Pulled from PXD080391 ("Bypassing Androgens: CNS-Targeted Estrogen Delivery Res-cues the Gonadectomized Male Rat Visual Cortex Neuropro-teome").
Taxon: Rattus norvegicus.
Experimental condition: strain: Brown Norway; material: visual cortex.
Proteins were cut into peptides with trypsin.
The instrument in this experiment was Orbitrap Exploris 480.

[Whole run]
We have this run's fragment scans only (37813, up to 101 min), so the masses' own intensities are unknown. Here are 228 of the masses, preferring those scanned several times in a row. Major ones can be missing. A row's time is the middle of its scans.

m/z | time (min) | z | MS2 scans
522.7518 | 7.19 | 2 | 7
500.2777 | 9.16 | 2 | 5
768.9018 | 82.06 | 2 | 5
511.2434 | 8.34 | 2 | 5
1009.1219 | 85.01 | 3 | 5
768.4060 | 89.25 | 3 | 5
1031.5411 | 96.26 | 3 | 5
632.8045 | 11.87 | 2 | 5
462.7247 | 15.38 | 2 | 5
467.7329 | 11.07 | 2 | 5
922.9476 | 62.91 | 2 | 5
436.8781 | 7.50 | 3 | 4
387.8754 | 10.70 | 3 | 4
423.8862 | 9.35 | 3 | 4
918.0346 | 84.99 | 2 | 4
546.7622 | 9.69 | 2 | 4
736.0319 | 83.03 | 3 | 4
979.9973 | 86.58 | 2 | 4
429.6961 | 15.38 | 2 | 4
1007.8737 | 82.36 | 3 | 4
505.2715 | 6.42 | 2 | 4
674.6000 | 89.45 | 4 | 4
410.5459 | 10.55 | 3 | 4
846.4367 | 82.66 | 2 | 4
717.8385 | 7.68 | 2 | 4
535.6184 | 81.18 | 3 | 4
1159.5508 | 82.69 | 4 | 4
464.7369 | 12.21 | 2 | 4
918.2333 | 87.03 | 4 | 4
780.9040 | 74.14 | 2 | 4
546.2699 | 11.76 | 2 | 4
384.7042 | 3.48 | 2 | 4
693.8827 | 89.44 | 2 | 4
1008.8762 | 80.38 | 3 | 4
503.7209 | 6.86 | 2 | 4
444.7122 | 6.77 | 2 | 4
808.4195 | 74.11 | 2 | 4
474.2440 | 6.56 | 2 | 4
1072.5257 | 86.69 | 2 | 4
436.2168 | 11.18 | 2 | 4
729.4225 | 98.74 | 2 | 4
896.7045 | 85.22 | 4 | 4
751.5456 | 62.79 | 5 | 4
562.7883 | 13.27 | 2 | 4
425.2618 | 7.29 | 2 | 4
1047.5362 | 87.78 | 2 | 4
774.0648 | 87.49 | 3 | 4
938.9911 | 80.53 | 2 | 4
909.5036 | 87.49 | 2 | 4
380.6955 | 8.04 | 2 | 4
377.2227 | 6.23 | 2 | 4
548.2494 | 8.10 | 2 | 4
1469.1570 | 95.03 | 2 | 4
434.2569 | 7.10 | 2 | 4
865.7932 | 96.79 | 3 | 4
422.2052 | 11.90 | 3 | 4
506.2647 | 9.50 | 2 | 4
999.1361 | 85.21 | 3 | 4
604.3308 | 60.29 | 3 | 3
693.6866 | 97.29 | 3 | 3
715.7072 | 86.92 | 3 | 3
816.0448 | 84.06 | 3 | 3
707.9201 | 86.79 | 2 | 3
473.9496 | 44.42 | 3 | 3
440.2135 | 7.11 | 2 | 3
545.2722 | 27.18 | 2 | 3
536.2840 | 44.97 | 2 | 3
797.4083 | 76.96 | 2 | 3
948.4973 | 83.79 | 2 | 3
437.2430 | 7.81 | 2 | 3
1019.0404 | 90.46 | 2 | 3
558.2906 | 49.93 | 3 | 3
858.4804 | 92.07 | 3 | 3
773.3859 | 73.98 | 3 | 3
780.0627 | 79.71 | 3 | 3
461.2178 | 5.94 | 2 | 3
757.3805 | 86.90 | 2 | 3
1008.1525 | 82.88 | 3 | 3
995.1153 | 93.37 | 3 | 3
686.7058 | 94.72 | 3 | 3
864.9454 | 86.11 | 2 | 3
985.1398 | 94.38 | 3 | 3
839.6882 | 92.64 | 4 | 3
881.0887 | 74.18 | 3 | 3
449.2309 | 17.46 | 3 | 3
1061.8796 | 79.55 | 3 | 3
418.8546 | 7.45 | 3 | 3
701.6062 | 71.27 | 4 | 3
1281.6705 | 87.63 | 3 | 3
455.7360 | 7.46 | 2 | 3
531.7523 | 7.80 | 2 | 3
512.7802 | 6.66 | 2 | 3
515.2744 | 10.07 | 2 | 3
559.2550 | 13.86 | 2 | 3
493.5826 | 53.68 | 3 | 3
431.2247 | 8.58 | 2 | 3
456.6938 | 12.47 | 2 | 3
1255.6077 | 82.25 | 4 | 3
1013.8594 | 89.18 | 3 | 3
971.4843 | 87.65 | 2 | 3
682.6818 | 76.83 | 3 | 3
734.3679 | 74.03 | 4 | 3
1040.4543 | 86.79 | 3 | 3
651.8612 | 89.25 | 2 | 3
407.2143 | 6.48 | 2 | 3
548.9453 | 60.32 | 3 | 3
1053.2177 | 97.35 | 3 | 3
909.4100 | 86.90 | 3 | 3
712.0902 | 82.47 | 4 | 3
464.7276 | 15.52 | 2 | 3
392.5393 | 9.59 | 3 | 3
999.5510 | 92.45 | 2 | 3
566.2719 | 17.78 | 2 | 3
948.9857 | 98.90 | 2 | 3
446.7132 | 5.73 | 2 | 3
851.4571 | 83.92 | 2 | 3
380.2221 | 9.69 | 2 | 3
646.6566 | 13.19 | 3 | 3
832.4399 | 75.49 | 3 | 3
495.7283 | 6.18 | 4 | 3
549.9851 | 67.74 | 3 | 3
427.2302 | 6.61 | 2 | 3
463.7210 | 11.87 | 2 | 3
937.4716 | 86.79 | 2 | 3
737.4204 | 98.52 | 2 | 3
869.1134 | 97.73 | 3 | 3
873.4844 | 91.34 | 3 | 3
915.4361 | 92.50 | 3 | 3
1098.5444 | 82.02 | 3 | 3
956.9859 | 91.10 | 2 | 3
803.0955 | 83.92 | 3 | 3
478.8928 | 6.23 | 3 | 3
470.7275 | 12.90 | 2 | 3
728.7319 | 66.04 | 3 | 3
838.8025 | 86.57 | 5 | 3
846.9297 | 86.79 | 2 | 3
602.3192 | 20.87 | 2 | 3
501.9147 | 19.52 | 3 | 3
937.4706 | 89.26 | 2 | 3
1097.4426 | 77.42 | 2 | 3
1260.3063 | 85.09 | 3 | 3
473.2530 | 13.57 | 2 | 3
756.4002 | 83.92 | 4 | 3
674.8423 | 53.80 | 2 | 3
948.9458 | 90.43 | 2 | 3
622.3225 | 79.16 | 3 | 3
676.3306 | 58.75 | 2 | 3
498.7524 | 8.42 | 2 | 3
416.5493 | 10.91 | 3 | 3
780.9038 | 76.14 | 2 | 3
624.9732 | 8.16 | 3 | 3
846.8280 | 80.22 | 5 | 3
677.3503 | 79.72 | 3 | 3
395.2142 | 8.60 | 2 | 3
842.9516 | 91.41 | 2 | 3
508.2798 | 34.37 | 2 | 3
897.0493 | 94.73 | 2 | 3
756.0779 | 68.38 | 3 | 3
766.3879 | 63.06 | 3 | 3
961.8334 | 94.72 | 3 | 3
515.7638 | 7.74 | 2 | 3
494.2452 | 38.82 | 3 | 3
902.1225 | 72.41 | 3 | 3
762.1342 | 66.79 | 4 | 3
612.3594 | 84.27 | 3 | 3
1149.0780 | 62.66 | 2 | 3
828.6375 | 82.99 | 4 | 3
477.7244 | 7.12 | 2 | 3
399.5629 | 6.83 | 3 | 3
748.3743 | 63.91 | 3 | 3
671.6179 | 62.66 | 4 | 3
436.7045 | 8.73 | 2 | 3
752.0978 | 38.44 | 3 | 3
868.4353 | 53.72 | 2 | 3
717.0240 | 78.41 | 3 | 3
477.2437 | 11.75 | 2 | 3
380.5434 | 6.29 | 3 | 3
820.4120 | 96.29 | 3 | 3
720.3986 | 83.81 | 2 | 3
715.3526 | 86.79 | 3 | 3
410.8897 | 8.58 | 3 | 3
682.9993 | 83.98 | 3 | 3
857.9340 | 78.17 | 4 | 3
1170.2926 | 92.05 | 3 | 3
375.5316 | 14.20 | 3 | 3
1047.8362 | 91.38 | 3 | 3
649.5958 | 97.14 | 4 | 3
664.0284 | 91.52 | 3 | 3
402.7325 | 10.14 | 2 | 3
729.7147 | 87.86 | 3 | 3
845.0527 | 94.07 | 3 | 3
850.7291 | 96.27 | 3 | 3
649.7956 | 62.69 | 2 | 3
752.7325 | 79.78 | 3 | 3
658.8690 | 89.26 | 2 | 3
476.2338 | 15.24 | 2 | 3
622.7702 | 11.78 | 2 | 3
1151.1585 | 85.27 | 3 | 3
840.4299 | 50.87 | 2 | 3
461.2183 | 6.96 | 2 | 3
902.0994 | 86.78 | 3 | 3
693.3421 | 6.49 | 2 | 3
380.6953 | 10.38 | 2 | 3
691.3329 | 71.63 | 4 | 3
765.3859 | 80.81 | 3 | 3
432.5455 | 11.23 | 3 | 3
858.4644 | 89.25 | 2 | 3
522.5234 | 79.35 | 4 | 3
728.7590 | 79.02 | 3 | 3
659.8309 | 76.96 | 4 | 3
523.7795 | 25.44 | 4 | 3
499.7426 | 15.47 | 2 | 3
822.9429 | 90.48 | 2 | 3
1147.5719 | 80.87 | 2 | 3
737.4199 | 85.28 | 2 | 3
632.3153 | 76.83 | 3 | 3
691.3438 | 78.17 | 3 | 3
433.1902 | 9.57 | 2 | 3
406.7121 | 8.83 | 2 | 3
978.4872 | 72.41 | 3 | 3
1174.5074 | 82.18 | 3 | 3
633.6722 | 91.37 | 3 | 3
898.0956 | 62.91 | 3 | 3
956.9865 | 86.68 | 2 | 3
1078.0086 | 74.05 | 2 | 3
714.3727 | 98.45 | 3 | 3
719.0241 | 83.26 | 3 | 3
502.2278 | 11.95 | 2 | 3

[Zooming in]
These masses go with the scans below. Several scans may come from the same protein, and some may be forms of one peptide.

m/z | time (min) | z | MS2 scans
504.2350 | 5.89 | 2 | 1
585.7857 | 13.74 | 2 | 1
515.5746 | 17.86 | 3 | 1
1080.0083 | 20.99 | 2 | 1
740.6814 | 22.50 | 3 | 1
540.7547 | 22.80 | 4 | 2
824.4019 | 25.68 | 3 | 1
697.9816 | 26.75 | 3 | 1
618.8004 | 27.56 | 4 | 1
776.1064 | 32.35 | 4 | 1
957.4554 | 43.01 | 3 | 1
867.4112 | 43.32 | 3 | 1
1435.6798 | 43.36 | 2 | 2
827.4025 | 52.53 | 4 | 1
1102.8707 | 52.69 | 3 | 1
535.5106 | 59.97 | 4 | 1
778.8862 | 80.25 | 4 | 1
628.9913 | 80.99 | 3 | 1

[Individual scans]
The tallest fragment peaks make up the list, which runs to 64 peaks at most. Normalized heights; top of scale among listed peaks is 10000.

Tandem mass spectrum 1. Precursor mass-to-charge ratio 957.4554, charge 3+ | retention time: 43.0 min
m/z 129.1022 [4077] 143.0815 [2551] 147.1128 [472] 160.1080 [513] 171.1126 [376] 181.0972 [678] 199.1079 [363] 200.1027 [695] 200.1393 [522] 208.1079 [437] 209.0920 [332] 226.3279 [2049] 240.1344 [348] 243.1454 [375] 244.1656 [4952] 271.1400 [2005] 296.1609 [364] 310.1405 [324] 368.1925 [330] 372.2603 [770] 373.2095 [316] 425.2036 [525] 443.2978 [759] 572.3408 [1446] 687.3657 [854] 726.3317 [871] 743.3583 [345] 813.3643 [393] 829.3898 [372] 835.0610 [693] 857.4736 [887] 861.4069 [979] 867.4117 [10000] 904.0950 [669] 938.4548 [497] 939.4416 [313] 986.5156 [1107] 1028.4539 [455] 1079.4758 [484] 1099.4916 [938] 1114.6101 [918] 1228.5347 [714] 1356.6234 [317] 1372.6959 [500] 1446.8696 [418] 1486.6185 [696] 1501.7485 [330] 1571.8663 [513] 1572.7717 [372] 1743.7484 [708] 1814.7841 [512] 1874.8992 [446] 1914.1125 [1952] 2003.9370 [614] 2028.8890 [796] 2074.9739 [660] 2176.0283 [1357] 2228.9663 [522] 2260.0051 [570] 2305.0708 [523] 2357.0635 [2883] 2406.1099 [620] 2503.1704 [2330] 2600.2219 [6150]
Match: AAQPPTETAESSQAEEEKEAVDEAKPK
ID confidence: 99%
Protein: Neuromodulin (Gap43, P07936)
Annotation:
m/z 147.1128: y1+
m/z 244.1656: y2+
m/z 372.2603: y3+
m/z 443.2978: y4+
m/z 572.3408: y5+
m/z 687.3657: y6+
m/z 857.4736: y8+
m/z 986.5156: y9+
m/z 1114.6101: y10+
m/z 1372.6959: y12+
m/z 1501.7485: y13+
m/z 1572.7717: y14+
m/z 1874.8992: y17+
m/z 2003.9370: y18+
m/z 2074.9739: y19+
m/z 2176.0283: y20+
m/z 2305.0708: y21+
m/z 2406.1099: y22+
m/z 2503.1704: y23+
m/z 2600.2219: y24+
m/z 867.4117: y24+++
m/z 143.0815: b2+
m/z 271.1400: b3+
m/z 368.1925: b4+
m/z 129.1022: y1-H2O+
m/z 243.1454: a3+
m/z 171.1126: int. AV
m/z 181.0972: int. PT-H2O
m/z 199.1079: int. PT
m/z 200.1027: int. AQ
m/z 200.1393: int. AK
m/z 296.1609: int. PPT
m/z 425.2036: int. PPTE

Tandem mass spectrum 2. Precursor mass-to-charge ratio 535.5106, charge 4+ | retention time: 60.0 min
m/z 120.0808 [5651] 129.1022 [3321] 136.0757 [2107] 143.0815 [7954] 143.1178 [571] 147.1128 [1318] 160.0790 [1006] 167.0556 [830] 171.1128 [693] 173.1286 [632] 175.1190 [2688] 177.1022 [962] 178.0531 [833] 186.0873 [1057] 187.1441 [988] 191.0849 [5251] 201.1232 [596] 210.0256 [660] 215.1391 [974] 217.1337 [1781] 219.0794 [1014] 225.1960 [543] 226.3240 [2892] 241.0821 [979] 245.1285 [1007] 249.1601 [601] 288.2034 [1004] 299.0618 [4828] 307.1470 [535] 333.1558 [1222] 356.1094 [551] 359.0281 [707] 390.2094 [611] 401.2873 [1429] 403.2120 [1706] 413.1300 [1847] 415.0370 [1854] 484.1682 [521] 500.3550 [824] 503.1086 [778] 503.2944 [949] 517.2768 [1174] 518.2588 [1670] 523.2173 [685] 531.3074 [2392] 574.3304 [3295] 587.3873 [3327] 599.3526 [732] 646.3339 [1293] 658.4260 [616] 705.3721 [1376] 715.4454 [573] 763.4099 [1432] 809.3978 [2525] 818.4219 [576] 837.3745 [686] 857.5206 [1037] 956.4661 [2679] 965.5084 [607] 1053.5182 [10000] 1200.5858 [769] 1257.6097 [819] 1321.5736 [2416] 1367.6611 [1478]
Match: MGINFHHPGTDNIMALNTR
ID confidence: 90%
Protein: Cytoplasmic polyadenylation element binding protein 3 (Cpeb3, D4AD99)
Annotation:
m/z 175.1190: y1+
m/z 390.2094: y3+
m/z 503.2944: y4+
m/z 574.3304: y5+
m/z 705.3721: y6+
m/z 837.3745: b7+
m/z 1321.5736: b12+
m/z 120.0808: immonium F
Another precursor seems to contribute: SMQGFPFYDKPMR (3+, m/z 535.25): b2+ 219.0794, y3+ 403.2120, y4+ 531.3074, y5+ 646.3339, y6+ 809.3978, y7+ 956.4661, y8+ 1053.5182, y9+ 1200.5858, y10+ 1257.6097

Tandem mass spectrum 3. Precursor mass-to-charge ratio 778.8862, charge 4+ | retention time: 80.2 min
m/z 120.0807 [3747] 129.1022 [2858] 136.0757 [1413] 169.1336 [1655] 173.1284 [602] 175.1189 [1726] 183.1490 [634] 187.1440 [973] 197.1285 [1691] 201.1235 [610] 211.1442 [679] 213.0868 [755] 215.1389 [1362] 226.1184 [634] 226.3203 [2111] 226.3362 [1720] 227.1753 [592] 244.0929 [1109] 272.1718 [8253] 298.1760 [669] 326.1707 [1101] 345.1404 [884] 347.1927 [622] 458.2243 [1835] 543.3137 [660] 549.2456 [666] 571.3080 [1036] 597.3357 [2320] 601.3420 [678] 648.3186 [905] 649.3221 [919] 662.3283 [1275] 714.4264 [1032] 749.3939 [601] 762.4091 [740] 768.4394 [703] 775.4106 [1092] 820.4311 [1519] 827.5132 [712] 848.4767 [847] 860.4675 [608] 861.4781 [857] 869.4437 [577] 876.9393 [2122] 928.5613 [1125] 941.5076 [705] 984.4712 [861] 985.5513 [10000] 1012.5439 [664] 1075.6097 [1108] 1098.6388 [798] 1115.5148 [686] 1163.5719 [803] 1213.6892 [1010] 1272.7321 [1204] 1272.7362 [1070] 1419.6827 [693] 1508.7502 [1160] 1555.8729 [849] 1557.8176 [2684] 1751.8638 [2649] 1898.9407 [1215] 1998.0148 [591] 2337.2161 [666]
Match: DKPVQIRPWNLSDSDFVMDGSQPLDPR
ID confidence: 90%
Protein: Cytoplasmic polyadenylation element binding protein 3 (Cpeb3, D4AD99)
Annotation:
m/z 175.1189: y1+
m/z 272.1718: y2+
m/z 597.3357: y5+
m/z 869.4437: y8+
m/z 984.4712: y9+
m/z 1115.5148: y10+
m/z 775.4106: b13++
m/z 1751.8638: b15+
m/z 1898.9407: b16+
m/z 1998.0148: b17+
m/z 226.1184: b2-H2O+
m/z 326.1707: int. PLD
m/z 120.0807: immonium F
Another precursor seems to contribute: LTDQLPLIIVC(+57.02)DR (2+, m/z 778.43): b2+ 215.1389, b4+ 458.2243, y4+ 549.2456, b5+ 571.3080, y5+ 662.3283, y8+ 985.5513, y9+ 1098.6388

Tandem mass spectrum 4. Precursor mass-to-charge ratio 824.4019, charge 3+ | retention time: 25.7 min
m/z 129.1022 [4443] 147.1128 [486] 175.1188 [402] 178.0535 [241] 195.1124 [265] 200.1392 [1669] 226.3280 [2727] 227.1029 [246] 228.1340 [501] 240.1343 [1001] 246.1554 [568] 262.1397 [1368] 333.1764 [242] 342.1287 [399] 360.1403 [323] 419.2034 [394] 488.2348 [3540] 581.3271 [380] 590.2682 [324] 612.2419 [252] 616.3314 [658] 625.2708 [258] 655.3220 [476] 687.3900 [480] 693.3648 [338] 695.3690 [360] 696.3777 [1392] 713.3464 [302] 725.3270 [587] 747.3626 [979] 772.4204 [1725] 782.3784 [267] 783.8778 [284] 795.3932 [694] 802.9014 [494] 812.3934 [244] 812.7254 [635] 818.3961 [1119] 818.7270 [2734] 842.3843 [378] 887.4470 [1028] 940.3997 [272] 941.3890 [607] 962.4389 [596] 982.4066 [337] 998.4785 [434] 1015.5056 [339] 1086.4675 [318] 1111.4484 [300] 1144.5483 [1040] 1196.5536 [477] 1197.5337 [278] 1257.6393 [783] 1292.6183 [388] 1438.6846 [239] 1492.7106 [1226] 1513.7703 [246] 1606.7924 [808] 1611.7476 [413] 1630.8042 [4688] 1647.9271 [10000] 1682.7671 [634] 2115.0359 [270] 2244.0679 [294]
Match: QVEKNDEDQKIEQDGVKPEDK
ID confidence: 99%
Protein: Neuromodulin (Gap43, P07936)
Annotation:
m/z 147.1128: y1+
m/z 262.1397: y2+
m/z 488.2348: y4+
m/z 616.3314: y5+
m/z 772.4204: y7+
m/z 887.4470: y8+
m/z 1015.5056: y9+
m/z 1144.5483: y10+
m/z 1257.6393: y11+
m/z 693.3648: y12++
m/z 2115.0359: y18+
m/z 2244.0679: y19+
m/z 228.1340: b2+
m/z 1086.4675: b9+
m/z 129.1022: y1-H2O+
m/z 998.4785: y9-NH3+
m/z 940.3997: b8-H2O+
m/z 941.3890: b8-NH3+
m/z 1196.5536: b10-H2O+
m/z 1197.5337: b10-NH3+
m/z 655.3220: b11-H2O++
m/z 1438.6846: b12-H2O+
m/z 783.8778: b13-H2O++
m/z 200.1392: a2+
m/z 818.3961: parent-H2O+++
m/z 818.7270: parent-NH3+++
m/z 342.1287: int. PED

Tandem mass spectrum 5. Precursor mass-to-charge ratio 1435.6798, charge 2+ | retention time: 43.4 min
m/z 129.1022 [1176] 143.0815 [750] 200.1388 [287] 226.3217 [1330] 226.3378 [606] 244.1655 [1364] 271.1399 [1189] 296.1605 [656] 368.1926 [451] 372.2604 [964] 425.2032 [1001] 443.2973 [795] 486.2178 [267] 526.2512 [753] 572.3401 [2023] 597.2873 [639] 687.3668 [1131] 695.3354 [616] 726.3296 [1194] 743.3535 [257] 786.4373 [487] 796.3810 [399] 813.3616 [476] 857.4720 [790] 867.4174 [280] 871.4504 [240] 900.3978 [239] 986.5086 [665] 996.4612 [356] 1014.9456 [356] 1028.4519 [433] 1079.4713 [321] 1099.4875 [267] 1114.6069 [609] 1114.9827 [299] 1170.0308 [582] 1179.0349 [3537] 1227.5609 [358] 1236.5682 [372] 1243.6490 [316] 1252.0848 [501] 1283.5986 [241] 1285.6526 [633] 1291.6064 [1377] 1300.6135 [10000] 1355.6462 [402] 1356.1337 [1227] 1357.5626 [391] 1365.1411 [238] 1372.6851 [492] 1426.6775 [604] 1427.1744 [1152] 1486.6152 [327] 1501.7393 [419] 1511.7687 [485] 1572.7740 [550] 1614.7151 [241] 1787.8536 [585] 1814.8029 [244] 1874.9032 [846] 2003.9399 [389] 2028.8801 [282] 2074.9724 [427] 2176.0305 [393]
The same neutral mass as scan 1, at another charge and at about the same time. Recurring here: that scan's y10+, y12+, y13+, y14+, y17+, y18+, y19+ and y20+.
Match: AAQPPTETAESSQAEEEKEAVDEAKPK
ID confidence: 99%
Protein: Neuromodulin (Gap43, P07936)
Annotation:
m/z 244.1655: y2+
m/z 372.2604: y3+
m/z 443.2973: y4+
m/z 572.3401: y5+
m/z 687.3668: y6+
m/z 786.4373: y7+
m/z 857.4720: y8+
m/z 986.5086: y9+
m/z 1114.6069: y10+
m/z 1243.6490: y11+
m/z 1372.6851: y12+
m/z 1501.7393: y13+
m/z 1572.7740: y14+
m/z 1787.8536: y16+
m/z 1874.9032: y17+
m/z 2003.9399: y18+
m/z 2074.9724: y19+
m/z 2176.0305: y20+
m/z 1252.0848: y23++
m/z 1300.6135: y24++
m/z 143.0815: b2+
m/z 271.1399: b3+
m/z 368.1926: b4+
m/z 695.3354: b7+
m/z 796.3810: b8+
m/z 867.4174: b9+
m/z 996.4612: b10+
m/z 129.1022: y1-H2O+
m/z 1291.6064: y24-H2O++
m/z 1356.1337: y25-NH3++
m/z 1426.6775: parent-H2O++
m/z 1427.1744: parent-NH3++
m/z 200.1388: int. AK
m/z 296.1605: int. PPT
m/z 425.2032: int. PPTE
m/z 526.2512: int. PPTET
m/z 597.2873: int. PPTETA

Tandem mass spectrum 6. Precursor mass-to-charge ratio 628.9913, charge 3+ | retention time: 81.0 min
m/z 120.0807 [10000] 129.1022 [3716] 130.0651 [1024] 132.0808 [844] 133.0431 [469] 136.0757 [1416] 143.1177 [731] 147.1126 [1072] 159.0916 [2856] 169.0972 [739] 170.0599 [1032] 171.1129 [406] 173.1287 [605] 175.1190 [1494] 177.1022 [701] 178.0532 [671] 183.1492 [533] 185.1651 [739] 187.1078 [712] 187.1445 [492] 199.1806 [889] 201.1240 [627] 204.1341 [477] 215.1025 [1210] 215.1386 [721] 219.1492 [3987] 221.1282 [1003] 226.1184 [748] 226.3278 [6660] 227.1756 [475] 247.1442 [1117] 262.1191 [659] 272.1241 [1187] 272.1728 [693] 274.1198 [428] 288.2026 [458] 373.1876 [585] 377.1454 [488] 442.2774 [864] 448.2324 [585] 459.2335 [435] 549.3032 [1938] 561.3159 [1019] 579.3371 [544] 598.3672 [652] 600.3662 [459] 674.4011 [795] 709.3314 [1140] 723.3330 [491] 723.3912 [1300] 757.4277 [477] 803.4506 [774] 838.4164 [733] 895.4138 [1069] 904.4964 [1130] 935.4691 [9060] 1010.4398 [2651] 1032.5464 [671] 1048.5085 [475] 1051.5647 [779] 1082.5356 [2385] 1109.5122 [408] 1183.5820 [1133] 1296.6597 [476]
Match: VDGFGLLTFPDGSHGLPR
ID confidence: 99%
Protein: MORN repeat-containing protein 4 (Morn4, Q5BJS9)
Annotation:
m/z 175.1190: y1+
m/z 272.1728: y2+
m/z 442.2774: y4+
m/z 579.3371: y5+
m/z 723.3912: y7+
m/z 838.4164: y8+
m/z 935.4691: y9+
m/z 1082.5356: y10+
m/z 1183.5820: y11+
m/z 1296.6597: y12+
m/z 215.1025: b2+
m/z 272.1241: b3+
m/z 459.2335: y9-H2O++
m/z 187.1078: a2+
m/z 262.1191: int. GFG
m/z 377.1454: int. DGFG
m/z 120.0807: immonium F
Another precursor seems to contribute: WGTDEDKFTEILC(+57.02)LR (3+, m/z 628.31): y2+ 288.2026, y3+ 448.2324, y4+ 561.3159, y5+ 674.4011, y7+ 904.4964, y8+ 1051.5647

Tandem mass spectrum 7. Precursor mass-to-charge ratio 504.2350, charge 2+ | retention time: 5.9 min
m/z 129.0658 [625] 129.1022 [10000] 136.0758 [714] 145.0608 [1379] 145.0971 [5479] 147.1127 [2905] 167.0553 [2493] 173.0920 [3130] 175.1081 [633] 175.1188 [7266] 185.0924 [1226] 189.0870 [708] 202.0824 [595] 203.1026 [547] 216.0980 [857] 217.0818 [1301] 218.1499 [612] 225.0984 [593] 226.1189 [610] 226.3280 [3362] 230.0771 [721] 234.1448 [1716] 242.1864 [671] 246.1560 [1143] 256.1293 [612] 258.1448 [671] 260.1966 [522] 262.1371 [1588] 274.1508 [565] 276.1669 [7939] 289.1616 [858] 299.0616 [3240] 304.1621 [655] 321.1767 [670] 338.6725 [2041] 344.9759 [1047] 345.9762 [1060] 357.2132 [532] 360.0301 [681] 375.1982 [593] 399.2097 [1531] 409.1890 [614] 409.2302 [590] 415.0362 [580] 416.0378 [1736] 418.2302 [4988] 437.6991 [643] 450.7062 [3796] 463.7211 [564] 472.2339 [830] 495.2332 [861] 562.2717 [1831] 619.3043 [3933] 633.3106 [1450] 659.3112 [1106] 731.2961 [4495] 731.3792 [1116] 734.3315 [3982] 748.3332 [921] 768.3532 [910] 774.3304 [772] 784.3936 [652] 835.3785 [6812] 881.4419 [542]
Match: ATTDNSPSSK
ID confidence: 99%
Protein: Neuromodulin (Gap43, P07936)
Annotation:
m/z 147.1127: y1+
m/z 234.1448: y2+
m/z 321.1767: y3+
m/z 418.2302: y4+
m/z 619.3043: y6+
m/z 734.3315: y7+
m/z 835.3785: y8+
m/z 173.0920: b2+
m/z 774.3304: b8+
m/z 129.1022: y1-H2O+
m/z 409.1890: y8-H2O++
m/z 256.1293: b3-H2O+
m/z 145.0971: a2+
m/z 495.2332: parent-H2O++
Another precursor seems to contribute: GSNDAYHSR (2+, m/z 503.72): b2+ 145.0608, y1+ 175.1188, y3+ 399.2097, y4+ 562.2717, y5+ 633.3106, y6+ 748.3332

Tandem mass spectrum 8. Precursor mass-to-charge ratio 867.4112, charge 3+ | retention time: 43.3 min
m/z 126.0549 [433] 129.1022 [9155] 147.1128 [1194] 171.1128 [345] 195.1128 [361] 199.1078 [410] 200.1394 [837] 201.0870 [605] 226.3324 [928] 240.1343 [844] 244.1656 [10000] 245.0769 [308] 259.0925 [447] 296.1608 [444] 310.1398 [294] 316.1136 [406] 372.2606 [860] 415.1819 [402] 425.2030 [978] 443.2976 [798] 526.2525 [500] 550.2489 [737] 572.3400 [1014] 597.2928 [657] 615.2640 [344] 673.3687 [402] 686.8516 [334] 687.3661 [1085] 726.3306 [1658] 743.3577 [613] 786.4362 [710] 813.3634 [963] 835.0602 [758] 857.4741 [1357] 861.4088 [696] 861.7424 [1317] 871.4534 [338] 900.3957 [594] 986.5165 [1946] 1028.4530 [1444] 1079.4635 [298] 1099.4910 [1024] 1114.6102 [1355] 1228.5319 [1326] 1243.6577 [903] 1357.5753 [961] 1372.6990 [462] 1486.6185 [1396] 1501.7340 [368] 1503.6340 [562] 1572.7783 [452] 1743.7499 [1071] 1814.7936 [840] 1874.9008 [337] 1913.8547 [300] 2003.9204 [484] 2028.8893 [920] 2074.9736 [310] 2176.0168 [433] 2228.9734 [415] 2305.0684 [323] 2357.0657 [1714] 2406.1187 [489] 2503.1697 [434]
Against scan 1, the neutral mass is about 270.13 Da lighter. Recurring here: that scan's y13+, y14+, y17+, y19+, y20+, y21+, y22+ and y23+.
Match: PPTETAESSQAEEEKEAVDEAKPK
ID confidence: 99%
Protein: Neuromodulin (Gap43, P07936)
Annotation:
m/z 147.1128: y1+
m/z 244.1656: y2+
m/z 372.2606: y3+
m/z 443.2976: y4+
m/z 572.3400: y5+
m/z 687.3661: y6+
m/z 786.4362: y7+
m/z 857.4741: y8+
m/z 986.5165: y9+
m/z 1114.6102: y10+
m/z 1243.6577: y11+
m/z 1372.6990: y12+
m/z 686.8516: y12++
m/z 1501.7340: y13+
m/z 1572.7783: y14+
m/z 1874.9008: y17+
m/z 2074.9736: y19+
m/z 2176.0168: y20+
m/z 2305.0684: y21+
m/z 2406.1187: y22+
m/z 2503.1697: y23+
m/z 835.0602: y23+++
m/z 195.1128: b2+
m/z 296.1608: b3+
m/z 425.2030: b4+
m/z 526.2525: b5+
m/z 597.2928: b6+
m/z 726.3306: b7+
m/z 813.3634: b8+
m/z 900.3957: b9+
m/z 1028.4530: b10+
m/z 1099.4910: b11+
m/z 1228.5319: b12+
m/z 1357.5753: b13+
m/z 1486.6185: b14+
m/z 1743.7499: b16+
m/z 1814.7936: b17+
m/z 1913.8547: b18+
m/z 2028.8893: b19+
m/z 1079.4635: b20++
m/z 2228.9734: b21+
m/z 2357.0657: b22+
m/z 129.1022: y1-H2O+
m/z 861.4088: parent-H2O+++
m/z 861.7424: parent-NH3+++
m/z 171.1128: int. AV
m/z 199.1078: int. PT
m/z 200.1394: int. AK
m/z 201.0870: int. AE
m/z 245.0769: int. DE
m/z 259.0925: int. EE
m/z 316.1136: int. DEA
m/z 415.1819: int. EAVD

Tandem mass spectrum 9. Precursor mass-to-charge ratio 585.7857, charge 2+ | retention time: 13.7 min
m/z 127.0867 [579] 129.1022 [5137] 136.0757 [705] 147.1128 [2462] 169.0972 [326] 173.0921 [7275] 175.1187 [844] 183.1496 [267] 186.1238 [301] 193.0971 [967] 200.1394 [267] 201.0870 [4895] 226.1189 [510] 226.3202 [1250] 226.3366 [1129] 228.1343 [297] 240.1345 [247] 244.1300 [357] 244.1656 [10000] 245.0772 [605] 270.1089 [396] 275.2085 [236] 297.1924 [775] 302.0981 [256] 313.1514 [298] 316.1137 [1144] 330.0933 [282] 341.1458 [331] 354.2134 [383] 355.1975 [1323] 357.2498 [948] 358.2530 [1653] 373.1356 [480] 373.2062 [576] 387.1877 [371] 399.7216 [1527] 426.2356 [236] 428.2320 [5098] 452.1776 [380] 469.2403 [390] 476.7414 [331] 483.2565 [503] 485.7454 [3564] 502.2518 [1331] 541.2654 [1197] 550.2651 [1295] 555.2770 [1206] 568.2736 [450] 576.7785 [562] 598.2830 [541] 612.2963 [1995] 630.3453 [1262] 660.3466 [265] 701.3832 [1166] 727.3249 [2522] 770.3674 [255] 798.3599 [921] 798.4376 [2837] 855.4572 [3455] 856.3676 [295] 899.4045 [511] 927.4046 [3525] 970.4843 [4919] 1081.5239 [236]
Match: AEDGPAKEEPK
ID confidence: 99%
Protein: Neuromodulin (Gap43, P07936)
Annotation:
m/z 147.1128: y1+
m/z 244.1656: y2+
m/z 373.2062: y3+
m/z 502.2518: y4+
m/z 630.3453: y5+
m/z 701.3832: y6+
m/z 798.4376: y7+
m/z 399.7216: y7++
m/z 855.4572: y8+
m/z 428.2320: y8++
m/z 970.4843: y9+
m/z 485.7454: y9++
m/z 550.2651: y10++
m/z 201.0870: b2+
m/z 316.1137: b3+
m/z 373.1356: b4+
m/z 798.3599: b8+
m/z 927.4046: b9+
m/z 129.1022: y1-H2O+
m/z 355.1975: y3-H2O+
m/z 476.7414: y9-H2O++
m/z 1081.5239: y10-H2O+
m/z 541.2654: y10-H2O++
m/z 452.1776: b5-H2O+
m/z 173.0921: a2+
m/z 770.3674: a8+
m/z 899.4045: a9+
m/z 576.7785: parent-H2O++
m/z 169.0972: int. PA
m/z 200.1394: int. AK
m/z 226.1189: int. GPA
m/z 245.0772: int. ED
m/z 270.1089: int. DGP
m/z 297.1924: int. PAK
m/z 302.0981: int. EDG
m/z 341.1458: int. DGPA
m/z 354.2134: int. GPAK
m/z 387.1877: int. KEE
m/z 426.2356: int. PAKE
m/z 555.2770: int. PAKEE

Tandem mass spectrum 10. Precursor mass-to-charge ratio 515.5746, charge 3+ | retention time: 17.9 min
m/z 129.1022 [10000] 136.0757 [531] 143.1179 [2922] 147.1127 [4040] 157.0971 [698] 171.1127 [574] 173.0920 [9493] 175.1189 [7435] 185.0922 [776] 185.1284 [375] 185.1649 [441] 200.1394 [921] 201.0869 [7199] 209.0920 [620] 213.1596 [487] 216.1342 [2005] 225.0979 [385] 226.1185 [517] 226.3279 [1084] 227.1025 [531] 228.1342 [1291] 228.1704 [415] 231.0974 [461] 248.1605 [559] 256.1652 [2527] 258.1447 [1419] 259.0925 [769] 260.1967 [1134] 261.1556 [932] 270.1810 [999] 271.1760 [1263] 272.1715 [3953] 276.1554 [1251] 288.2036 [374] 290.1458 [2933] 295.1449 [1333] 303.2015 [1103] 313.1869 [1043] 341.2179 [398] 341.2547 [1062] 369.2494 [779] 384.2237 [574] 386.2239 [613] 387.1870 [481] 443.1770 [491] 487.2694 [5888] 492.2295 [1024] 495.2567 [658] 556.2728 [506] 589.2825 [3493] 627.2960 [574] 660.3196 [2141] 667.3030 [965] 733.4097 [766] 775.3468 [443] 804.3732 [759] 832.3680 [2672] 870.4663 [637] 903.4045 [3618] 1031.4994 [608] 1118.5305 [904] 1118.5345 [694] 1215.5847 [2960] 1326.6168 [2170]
Match: AEEPSKAGDAPSEEK
ID confidence: 99%
Protein: Neuromodulin (Gap43, P07936)
Annotation:
m/z 147.1127: y1+
m/z 276.1554: y2+
m/z 492.2295: y4+
m/z 589.2825: y5+
m/z 295.1449: y5++
m/z 660.3196: y6+
m/z 775.3468: y7+
m/z 832.3680: y8+
m/z 903.4045: y9+
m/z 1031.4994: y10+
m/z 1118.5305: y11+
m/z 1215.5847: y12+
m/z 201.0869: b2+
m/z 129.1022: y1-H2O+
m/z 258.1447: y2-H2O+
m/z 387.1870: y3-H2O+
m/z 1326.6168: y13-H2O+
m/z 173.0920: a2+
m/z 157.0971: int. PS-CO
m/z 185.0922: int. PS
m/z 200.1394: int. KA
m/z 209.0920: int. EP-H2O
m/z 216.1342: int. SK
m/z 227.1025: int. EP
m/z 231.0974: int. EE-CO
m/z 259.0925: int. EE
m/z 313.1869: int. PSK
m/z 384.2237: int. PSKA
m/z 443.1770: int. EEPS
m/z 556.2728: int. PSKAGD

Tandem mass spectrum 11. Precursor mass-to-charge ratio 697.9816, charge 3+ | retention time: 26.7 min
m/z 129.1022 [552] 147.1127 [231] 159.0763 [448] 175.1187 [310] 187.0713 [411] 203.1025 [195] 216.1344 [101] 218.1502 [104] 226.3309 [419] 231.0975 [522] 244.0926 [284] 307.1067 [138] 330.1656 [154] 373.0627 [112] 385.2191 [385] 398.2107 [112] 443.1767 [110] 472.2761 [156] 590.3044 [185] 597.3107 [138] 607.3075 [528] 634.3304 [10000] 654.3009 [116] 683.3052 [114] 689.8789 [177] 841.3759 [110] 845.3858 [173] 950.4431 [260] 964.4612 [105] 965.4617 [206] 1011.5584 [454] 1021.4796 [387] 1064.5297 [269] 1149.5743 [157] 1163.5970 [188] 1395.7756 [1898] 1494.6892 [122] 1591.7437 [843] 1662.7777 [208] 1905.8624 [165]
Match: GEGDAAPSEEKAGSAETESAAK
ID confidence: 90%
Protein: Neuromodulin (Gap43, P07936)
Annotation:
m/z 147.1127: y1+
m/z 218.1502: y2+
m/z 950.4431: y10+
m/z 1021.4796: y11+
m/z 1149.5743: y12+
m/z 1494.6892: y15+
m/z 1591.7437: y16+
m/z 1662.7777: y17+
m/z 1905.8624: y20+
m/z 187.0713: b2+
m/z 244.0926: b3+
m/z 129.1022: y1-H2O+
m/z 159.0763: a2+

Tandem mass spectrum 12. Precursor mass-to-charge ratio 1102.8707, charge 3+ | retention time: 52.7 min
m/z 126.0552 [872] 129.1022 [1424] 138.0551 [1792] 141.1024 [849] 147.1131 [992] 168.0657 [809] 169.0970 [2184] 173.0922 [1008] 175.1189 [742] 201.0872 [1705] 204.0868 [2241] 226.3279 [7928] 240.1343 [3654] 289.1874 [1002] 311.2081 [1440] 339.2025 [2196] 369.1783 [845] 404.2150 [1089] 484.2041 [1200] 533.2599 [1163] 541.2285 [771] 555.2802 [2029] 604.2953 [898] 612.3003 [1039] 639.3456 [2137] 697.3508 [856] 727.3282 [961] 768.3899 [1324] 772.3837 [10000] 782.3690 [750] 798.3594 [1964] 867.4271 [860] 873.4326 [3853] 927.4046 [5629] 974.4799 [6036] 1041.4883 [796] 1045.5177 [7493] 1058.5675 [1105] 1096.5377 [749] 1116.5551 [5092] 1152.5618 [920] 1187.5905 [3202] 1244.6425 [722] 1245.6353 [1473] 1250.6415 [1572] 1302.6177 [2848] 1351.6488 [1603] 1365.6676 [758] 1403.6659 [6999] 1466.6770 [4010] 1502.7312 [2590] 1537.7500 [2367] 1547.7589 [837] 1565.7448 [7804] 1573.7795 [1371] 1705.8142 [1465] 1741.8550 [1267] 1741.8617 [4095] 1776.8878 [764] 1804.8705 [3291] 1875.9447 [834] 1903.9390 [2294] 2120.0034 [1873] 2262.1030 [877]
Relative to scan 9, the neutral mass is about 2136.03 Da heavier. The peaks in common include scan 9's b2+, b8+, b9+ and y1+.
Match: AEDGPAKEEPKQADVPAAVTDAAATTPAAEDAAK
ID confidence: 99%
Protein: Neuromodulin (Gap43, P07936)
Annotation:
m/z 147.1131: y1+
m/z 289.1874: y3+
m/z 404.2150: y4+
m/z 533.2599: y5+
m/z 604.2953: y6+
m/z 772.3837: y8+
m/z 873.4326: y9+
m/z 974.4799: y10+
m/z 1045.5177: y11+
m/z 1116.5551: y12+
m/z 1187.5905: y13+
m/z 1302.6177: y14+
m/z 1403.6659: y15+
m/z 1502.7312: y16+
m/z 1573.7795: y17+
m/z 1741.8617: y19+
m/z 201.0872: b2+
m/z 541.2285: b6+
m/z 798.3594: b8+
m/z 927.4046: b9+
m/z 1152.5618: b11+
m/z 1351.6488: b13+
m/z 1466.6770: b14+
m/z 1565.7448: b15+
m/z 867.4271: b17++
m/z 1804.8705: b18+
m/z 1903.9390: b19+
m/z 2120.0034: b21+
m/z 2262.1030: b23+
m/z 129.1022: y1-H2O+
m/z 173.0922: a2+
m/z 1537.7500: a15+
m/z 1776.8878: a18+
m/z 1875.9447: a19+
m/z 141.1024: int. PA-CO
m/z 169.0970: int. PA
m/z 240.1343: int. PAA
m/z 339.2025: int. VPAA
m/z 369.1783: int. PAAE
m/z 484.2041: int. PAAED
m/z 555.2802: int. PAKEE
m/z 639.3456: int. PKQADV

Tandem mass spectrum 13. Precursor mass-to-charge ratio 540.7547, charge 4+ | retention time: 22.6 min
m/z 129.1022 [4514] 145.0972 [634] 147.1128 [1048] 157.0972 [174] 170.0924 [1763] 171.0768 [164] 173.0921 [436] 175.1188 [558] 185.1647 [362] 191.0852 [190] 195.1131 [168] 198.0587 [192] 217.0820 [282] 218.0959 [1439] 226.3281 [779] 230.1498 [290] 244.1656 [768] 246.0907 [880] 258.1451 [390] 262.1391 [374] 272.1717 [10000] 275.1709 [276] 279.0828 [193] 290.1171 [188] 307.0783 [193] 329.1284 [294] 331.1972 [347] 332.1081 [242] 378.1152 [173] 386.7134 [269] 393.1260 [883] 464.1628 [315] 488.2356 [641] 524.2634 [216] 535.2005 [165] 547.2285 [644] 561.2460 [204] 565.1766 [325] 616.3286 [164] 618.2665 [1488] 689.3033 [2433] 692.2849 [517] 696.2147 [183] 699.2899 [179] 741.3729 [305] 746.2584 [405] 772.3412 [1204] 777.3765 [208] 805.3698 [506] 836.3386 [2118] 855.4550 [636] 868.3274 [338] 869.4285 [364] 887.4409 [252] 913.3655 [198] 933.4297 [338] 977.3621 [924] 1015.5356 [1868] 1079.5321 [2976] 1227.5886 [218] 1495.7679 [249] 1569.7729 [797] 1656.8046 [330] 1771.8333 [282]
Relative to scan 9, the neutral mass is about 989.43 Da heavier. The peaks in common include scan 9's y1+, y2+ and y8+.
Match: ATTDN(+0.98)SPSSKAEDGPAKEEPK
ID confidence: 80%
Next best: another sequence or form (20%)
Protein: Neuromodulin (Gap43, P07936), if the peptide is right
Annotation:
m/z 147.1128: y1+
m/z 244.1656: y2+
m/z 855.4550: y8+
m/z 1569.7729: y15+
m/z 1656.8046: y16+
m/z 1771.8333: y17+
m/z 173.0921: b2+
m/z 129.1022: y1-H2O+
m/z 145.0972: a2+

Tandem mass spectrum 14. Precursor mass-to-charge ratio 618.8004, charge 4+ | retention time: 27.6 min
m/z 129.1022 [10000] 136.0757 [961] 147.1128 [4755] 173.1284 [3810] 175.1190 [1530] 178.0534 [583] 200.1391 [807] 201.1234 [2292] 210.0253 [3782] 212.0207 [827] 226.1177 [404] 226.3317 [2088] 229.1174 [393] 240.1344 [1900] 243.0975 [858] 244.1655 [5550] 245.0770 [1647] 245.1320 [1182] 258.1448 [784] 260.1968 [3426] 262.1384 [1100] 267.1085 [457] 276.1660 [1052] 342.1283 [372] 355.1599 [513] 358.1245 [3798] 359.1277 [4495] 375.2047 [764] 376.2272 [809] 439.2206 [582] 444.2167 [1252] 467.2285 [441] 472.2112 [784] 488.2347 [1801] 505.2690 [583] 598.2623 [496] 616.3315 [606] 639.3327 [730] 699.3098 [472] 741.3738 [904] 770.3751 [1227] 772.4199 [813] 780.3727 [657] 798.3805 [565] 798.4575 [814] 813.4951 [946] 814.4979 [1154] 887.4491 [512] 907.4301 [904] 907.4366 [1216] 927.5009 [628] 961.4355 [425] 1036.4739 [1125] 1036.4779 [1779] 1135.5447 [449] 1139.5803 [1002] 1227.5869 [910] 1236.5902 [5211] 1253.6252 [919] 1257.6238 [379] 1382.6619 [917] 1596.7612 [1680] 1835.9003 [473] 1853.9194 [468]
Match: QVEKN(+0.98)DEDQKIEQDGVKPEDK
ID confidence: 35%
Next best: Q(+0.98)VEKNDEDQKIEQDGVKPEDK (20%); QVEKNDEDQKIEQDGVKPEDK as its M+1 isotope (15%); QVEKNDEDQ(+0.98)KIEQDGVKPEDK (10%); another sequence or form (20%)
Protein: Neuromodulin (Gap43, P07936), if the peptide is right
Annotation (top candidate):
m/z 147.1128: y1+
m/z 262.1384: y2+
m/z 488.2347: y4+
m/z 616.3315: y5+
m/z 772.4199: y7+
m/z 258.1448: y7+++
m/z 887.4491: y8+
m/z 1257.6238: y11+
m/z 505.2690: y13+++
m/z 129.1022: y1-H2O+
m/z 200.1391: a2+
m/z 1236.5902: parent++

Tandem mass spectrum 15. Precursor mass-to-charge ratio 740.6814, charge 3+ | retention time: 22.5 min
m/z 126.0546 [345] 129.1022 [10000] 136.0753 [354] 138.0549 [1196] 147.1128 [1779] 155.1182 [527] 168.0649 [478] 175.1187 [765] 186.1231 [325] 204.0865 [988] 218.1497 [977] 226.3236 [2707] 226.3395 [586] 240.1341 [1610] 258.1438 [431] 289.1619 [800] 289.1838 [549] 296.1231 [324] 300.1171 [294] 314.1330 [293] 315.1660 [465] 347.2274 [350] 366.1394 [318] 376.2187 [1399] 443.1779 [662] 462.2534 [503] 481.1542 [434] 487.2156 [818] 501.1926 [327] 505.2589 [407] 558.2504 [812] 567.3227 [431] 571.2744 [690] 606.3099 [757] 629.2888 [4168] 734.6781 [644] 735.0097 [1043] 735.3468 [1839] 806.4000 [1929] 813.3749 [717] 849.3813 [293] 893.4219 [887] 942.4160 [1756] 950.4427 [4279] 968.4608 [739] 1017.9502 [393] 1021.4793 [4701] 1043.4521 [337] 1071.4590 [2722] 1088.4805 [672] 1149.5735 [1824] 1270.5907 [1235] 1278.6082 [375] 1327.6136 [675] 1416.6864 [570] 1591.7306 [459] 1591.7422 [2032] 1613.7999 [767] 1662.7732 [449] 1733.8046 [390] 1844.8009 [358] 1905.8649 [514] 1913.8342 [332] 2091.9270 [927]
Against scan 11, the neutral mass is about 128.10 Da heavier. Shared peaks include scan 11's y1+, y2+, y10+, y11+, y12+, y16+, y17+ and y20+. Shifted by that mass: scan 11's b2+ to 315.1660 (b3+ here).
Match: KGEGDAAPSEEKAGSAETESAAK
ID confidence: 99%
Protein: Neuromodulin (Gap43, P07936)
Annotation:
m/z 147.1128: y1+
m/z 218.1497: y2+
m/z 289.1838: y3+
m/z 376.2187: y4+
m/z 505.2589: y5+
m/z 606.3099: y6+
m/z 735.3468: y7+
m/z 893.4219: y9+
m/z 950.4427: y10+
m/z 1021.4793: y11+
m/z 1149.5735: y12+
m/z 1278.6082: y13+
m/z 1591.7422: y16+
m/z 1662.7732: y17+
m/z 1733.8046: y18+
m/z 1905.8649: y20+
m/z 1017.9502: y21++
m/z 2091.9270: y22+
m/z 186.1231: b2+
m/z 315.1660: b3+
m/z 487.2156: b5+
m/z 558.2504: b6+
m/z 629.2888: b7+
m/z 813.3749: b9+
m/z 942.4160: b10+
m/z 1071.4590: b11+
m/z 1270.5907: b13+
m/z 1327.6136: b14+
m/z 1844.8009: b19+
m/z 129.1022: y1-H2O+
m/z 849.3813: b18-H2O++
m/z 1913.8342: b20-H2O+
m/z 734.6781: parent-H2O+++
m/z 735.0097: parent-NH3+++
m/z 240.1341: int. AAP
m/z 258.1438: int. EK
m/z 296.1231: int. PSE-H2O
m/z 314.1330: int. PSE
m/z 443.1779: int. PSEE
m/z 571.2744: int. PSEEK

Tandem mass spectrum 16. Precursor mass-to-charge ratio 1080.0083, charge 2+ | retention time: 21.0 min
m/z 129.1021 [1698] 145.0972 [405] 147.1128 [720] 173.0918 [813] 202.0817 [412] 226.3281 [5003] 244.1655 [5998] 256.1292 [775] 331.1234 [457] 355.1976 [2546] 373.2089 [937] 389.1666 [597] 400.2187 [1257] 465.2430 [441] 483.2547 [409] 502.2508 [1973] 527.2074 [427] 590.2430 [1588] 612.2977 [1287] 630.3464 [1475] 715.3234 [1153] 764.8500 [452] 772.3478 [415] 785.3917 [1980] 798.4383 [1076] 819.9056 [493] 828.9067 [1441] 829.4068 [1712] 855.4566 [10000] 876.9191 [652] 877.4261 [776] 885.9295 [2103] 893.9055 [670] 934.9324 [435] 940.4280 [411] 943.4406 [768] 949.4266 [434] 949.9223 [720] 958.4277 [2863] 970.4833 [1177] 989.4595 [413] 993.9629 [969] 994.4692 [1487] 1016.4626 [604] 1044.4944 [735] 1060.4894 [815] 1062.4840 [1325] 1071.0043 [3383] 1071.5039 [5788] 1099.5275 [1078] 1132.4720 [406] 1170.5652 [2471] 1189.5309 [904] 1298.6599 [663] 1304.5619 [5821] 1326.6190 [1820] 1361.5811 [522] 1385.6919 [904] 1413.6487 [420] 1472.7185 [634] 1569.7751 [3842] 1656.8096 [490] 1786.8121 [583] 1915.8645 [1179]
Compared with scan 9, the neutral mass is about 988.45 Da heavier. The peaks in common include that scan's y1+, y2+, y3+, y4+, y5+, y7+, y8+ and y9+. Moved by the same mass: scan 9's b2+ to 1189.5309 (b12+ here), b3+ to 1304.5619 (b13+ here), b4+ to 1361.5811 (b14+ here), b8+ to 1786.8121 (b18+ here), b9+ to 1915.8645 (b19+ here).
Match: ATTDNSPSSKAEDGPAKEEPK
ID confidence: 99%
Protein: Neuromodulin (Gap43, P07936)
Annotation:
m/z 147.1128: y1+
m/z 244.1655: y2+
m/z 373.2089: y3+
m/z 502.2508: y4+
m/z 630.3464: y5+
m/z 798.4383: y7+
m/z 855.4566: y8+
m/z 970.4833: y9+
m/z 1099.5275: y10+
m/z 1170.5652: y11+
m/z 1298.6599: y12+
m/z 1385.6919: y13+
m/z 1472.7185: y14+
m/z 1569.7751: y15+
m/z 785.3917: y15++
m/z 1656.8096: y16+
m/z 828.9067: y16++
m/z 885.9295: y17++
m/z 943.4406: y18++
m/z 993.9629: y19++
m/z 1044.4944: y20++
m/z 173.0918: b2+
m/z 389.1666: b4+
m/z 590.2430: b6+
m/z 989.4595: b10+
m/z 1060.4894: b11+
m/z 1189.5309: b12+
m/z 1304.5619: b13+
m/z 1361.5811: b14+
m/z 1786.8121: b18+
m/z 893.9055: b18++
m/z 1915.8645: b19+
m/z 958.4277: b19++
m/z 129.1021: y1-H2O+
m/z 355.1976: y3-H2O+
m/z 819.9056: y16-H2O++
m/z 876.9191: y17-H2O++
m/z 934.9324: y18-NH3++
m/z 256.1292: b3-H2O+
m/z 949.4266: b19-H2O++
m/z 949.9223: b19-NH3++
m/z 145.0972: a2+
m/z 1071.0043: parent-H2O++
m/z 1071.5039: parent-NH3++
m/z 202.0817: int. NS
m/z 331.1234: int. TDN
m/z 400.2187: int. PSSK
m/z 829.4068: y16++ iso1
m/z 877.4261: y17-H2O++ iso1
m/z 994.4692: y19++ iso1

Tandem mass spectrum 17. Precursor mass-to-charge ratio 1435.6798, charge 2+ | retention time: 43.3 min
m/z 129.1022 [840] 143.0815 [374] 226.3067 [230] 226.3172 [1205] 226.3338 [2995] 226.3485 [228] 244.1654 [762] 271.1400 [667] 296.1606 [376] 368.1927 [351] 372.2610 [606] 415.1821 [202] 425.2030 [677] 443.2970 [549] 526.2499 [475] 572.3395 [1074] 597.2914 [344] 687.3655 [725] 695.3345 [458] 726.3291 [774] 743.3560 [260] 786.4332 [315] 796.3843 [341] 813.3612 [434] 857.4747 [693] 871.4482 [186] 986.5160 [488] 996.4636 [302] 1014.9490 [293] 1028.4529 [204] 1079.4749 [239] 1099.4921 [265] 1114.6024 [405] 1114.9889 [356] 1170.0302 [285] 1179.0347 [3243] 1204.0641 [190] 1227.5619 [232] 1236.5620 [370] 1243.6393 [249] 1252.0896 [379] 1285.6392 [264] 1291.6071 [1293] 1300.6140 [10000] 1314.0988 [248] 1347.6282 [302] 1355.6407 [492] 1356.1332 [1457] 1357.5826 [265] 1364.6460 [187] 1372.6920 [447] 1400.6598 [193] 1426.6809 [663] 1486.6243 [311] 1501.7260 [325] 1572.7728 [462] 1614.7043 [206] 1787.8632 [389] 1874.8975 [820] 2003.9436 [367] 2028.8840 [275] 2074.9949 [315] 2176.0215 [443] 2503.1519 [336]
The same precursor as scan 5 and at about the same time. Shared peaks include that scan's y14+, y16+, y17+, y18+, y19+, y20+, y23++ and y24++.
Match: AAQPPTETAESSQAEEEKEAVDEAKPK
ID confidence: 99%
Protein: Neuromodulin (Gap43, P07936)
Annotation:
m/z 244.1654: y2+
m/z 372.2610: y3+
m/z 443.2970: y4+
m/z 572.3395: y5+
m/z 687.3655: y6+
m/z 786.4332: y7+
m/z 857.4747: y8+
m/z 986.5160: y9+
m/z 1114.6024: y10+
m/z 1372.6920: y12+
m/z 1501.7260: y13+
m/z 1572.7728: y14+
m/z 1787.8632: y16+
m/z 1874.8975: y17+
m/z 2003.9436: y18+
m/z 2074.9949: y19+
m/z 2176.0215: y20+
m/z 2503.1519: y23+
m/z 1252.0896: y23++
m/z 1300.6140: y24++
m/z 1364.6460: y25++
m/z 143.0815: b2+
m/z 271.1400: b3+
m/z 368.1927: b4+
m/z 695.3345: b7+
m/z 796.3843: b8+
m/z 996.4636: b10+
m/z 1314.0988: b25++
m/z 129.1022: y1-H2O+
m/z 1291.6071: y24-H2O++
m/z 1355.6407: y25-H2O++
m/z 1356.1332: y25-NH3++
m/z 1426.6809: parent-H2O++
m/z 296.1606: int. PPT
m/z 415.1821: int. EAVD
m/z 425.2030: int. PPTE
m/z 526.2499: int. PPTET
m/z 597.2914: int. PPTETA

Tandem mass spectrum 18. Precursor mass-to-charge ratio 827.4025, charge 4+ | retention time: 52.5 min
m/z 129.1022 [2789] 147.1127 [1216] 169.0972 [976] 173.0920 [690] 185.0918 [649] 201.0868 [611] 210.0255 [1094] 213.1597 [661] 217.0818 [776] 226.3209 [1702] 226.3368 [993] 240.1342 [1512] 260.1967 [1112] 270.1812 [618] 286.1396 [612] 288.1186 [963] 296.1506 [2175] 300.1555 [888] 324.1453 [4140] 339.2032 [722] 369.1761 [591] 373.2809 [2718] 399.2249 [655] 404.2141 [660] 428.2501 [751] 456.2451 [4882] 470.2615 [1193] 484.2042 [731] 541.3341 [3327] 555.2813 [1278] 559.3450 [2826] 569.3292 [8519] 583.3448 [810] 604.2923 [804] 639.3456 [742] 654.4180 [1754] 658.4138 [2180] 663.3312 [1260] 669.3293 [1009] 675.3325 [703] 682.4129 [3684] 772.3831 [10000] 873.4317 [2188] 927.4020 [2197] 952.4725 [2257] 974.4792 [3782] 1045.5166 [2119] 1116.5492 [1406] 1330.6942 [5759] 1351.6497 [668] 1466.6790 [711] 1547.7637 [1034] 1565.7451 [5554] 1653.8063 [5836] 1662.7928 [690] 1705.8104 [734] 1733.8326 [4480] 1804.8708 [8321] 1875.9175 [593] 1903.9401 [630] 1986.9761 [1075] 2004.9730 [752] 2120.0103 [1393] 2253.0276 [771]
The same neutral mass as scan 12, in a different charge state and at about the same time. The peaks in common include scan 12's y1+, y4+, y6+, y8+, y9+, y10+, y11+ and y12+.
Match: AEDGPAKEEPKQADVPAAVTDAAATTPAAEDAAK
ID confidence: 99%
Protein: Neuromodulin (Gap43, P07936)
Annotation:
m/z 147.1127: y1+
m/z 404.2141: y4+
m/z 604.2923: y6+
m/z 675.3325: y7+
m/z 772.3831: y8+
m/z 873.4317: y9+
m/z 974.4792: y10+
m/z 1045.5166: y11+
m/z 1116.5492: y12+
m/z 201.0868: b2+
m/z 927.4020: b9+
m/z 1351.6497: b13+
m/z 1466.6790: b14+
m/z 1565.7451: b15+
m/z 1662.7928: b16+
m/z 1733.8326: b17+
m/z 1804.8708: b18+
m/z 1903.9401: b19+
m/z 952.4725: b19++
m/z 2004.9730: b20+
m/z 2120.0103: b21+
m/z 129.1022: y1-H2O+
m/z 1986.9761: b20-H2O+
m/z 173.0920: a2+
m/z 288.1186: a3+
m/z 1653.8063: parent++
m/z 169.0972: int. PA
m/z 217.0818: int. TD
m/z 240.1342: int. PAA
m/z 286.1396: int. ADV
m/z 300.1555: int. TTP
m/z 339.2032: int. VPAA
m/z 369.1761: int. PAAE
m/z 484.2042: int. PAAED
m/z 555.2813: int. PAKEE
m/z 639.3456: int. PKQADV

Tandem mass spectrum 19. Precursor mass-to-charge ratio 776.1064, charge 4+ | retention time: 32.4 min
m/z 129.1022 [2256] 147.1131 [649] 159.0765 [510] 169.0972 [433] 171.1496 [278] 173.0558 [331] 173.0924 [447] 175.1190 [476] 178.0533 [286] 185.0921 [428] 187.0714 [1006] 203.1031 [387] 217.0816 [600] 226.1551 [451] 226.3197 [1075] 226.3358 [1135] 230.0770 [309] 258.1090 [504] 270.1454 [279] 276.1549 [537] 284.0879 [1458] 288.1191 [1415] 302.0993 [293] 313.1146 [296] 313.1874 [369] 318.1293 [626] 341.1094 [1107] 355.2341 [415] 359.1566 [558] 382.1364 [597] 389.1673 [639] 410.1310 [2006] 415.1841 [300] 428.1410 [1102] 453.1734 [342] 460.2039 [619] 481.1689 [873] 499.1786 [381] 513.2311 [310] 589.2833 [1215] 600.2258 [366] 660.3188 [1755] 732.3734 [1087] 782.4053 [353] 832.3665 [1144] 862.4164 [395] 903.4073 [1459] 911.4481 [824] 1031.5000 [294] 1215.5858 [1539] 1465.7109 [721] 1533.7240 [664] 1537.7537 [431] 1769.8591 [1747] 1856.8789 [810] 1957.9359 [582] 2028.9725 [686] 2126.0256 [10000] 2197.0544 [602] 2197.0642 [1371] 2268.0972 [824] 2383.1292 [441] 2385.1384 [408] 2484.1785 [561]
Compared with scan 10, this peptide measures about 1556.69 Da heavier. Shared peaks include scan 10's y1+, y2+, y5+, y6+, y8+, y9+, y10+ and y12+.
Match: EGDGSATTDAAPATSPKAEEPSKAGDAPSEEK
ID confidence: 99%
Protein: Neuromodulin (Gap43, P07936)
Annotation:
m/z 147.1131: y1+
m/z 276.1549: y2+
m/z 203.1031: y3++
m/z 589.2833: y5+
m/z 660.3188: y6+
m/z 832.3665: y8+
m/z 903.4073: y9+
m/z 1031.5000: y10+
m/z 1215.5858: y12+
m/z 1769.8591: y17+
m/z 1856.8789: y18+
m/z 1957.9359: y19+
m/z 2028.9725: y20+
m/z 2126.0256: y21+
m/z 2197.0642: y22+
m/z 2268.0972: y23+
m/z 2383.1292: y24+
m/z 2484.1785: y25+
m/z 862.4164: y26+++
m/z 187.0714: b2+
m/z 302.0993: b3+
m/z 129.1022: y1-H2O+
m/z 284.0879: b3-H2O+
m/z 341.1094: b4-H2O+
m/z 428.1410: b5-H2O+
m/z 499.1786: b6-H2O+
m/z 600.2258: b7-H2O+
m/z 159.0765: a2+
m/z 169.0972: int. AP
m/z 173.0558: int. GD
m/z 173.0924: int. AT
m/z 185.0921: int. SP
m/z 217.0816: int. TD
m/z 226.1551: int. PK
m/z 230.0770: int. GDG
m/z 258.1090: int. DAA
m/z 270.1454: int. PAT
m/z 288.1191: int. TDA
m/z 313.1874: int. SPK
m/z 318.1293: int. TTD
m/z 359.1566: int. TDAA
m/z 389.1673: int. ATTD

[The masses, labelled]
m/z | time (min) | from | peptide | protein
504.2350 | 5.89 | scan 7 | ATTDNSPSSK | Gap43
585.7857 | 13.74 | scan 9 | AEDGPAKEEPK | Gap43
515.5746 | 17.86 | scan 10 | AEEPSKAGDAPSEEK | Gap43
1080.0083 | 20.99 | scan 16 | ATTDNSPSSKAEDGPAKEEPK | Gap43
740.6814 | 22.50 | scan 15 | KGEGDAAPSEEKAGSAETESAAK | Gap43
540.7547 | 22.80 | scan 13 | ATTDN(+0.98)SPSSKAEDGPAKEEPK (uncertain) | Gap43, if the peptide is right
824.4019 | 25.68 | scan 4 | QVEKNDEDQKIEQDGVKPEDK | Gap43
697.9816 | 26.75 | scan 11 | GEGDAAPSEEKAGSAETESAAK | Gap43
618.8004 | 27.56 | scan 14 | QVEKN(+0.98)DEDQKIEQDGVKPEDK (only a guess) | Gap43, if the peptide is right
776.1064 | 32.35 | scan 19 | EGDGSATTDAAPATSPKAEEPSKAGDAPSEEK | Gap43
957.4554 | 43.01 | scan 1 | AAQPPTETAESSQAEEEKEAVDEAKPK | Gap43
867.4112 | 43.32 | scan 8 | PPTETAESSQAEEEKEAVDEAKPK | Gap43
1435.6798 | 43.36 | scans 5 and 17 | AAQPPTETAESSQAEEEKEAVDEAKPK | Gap43
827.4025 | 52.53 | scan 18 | AEDGPAKEEPKQADVPAAVTDAAATTPAAEDAAK | Gap43
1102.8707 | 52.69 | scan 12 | AEDGPAKEEPKQADVPAAVTDAAATTPAAEDAAK | Gap43
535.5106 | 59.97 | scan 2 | MGINFHHPGTDNIMALNTR | Cpeb3
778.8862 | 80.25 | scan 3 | DKPVQIRPWNLSDSDFVMDGSQPLDPR | Cpeb3
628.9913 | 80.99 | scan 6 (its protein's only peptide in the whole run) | VDGFGLLTFPDGSHGLPR | Morn4 (rests on one peptide)

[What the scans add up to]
- Scans 1, 4, 5, 7, 8, 9, 10, 11, 12, 15, 16, 17, 18 and 19: 11 peptides of Neuromodulin (Gap43, P07936). These scans cover residues 10-30 and 82-207 of its 226 residues. Scans 13 and 14 may belong here too.
- Scans 2 and 3: 2 peptides of Cytoplasmic polyadenylation element binding protein 3 (Cpeb3, D4AD99). These scans cover residues 455-473 and 603-629 of its 779 residues.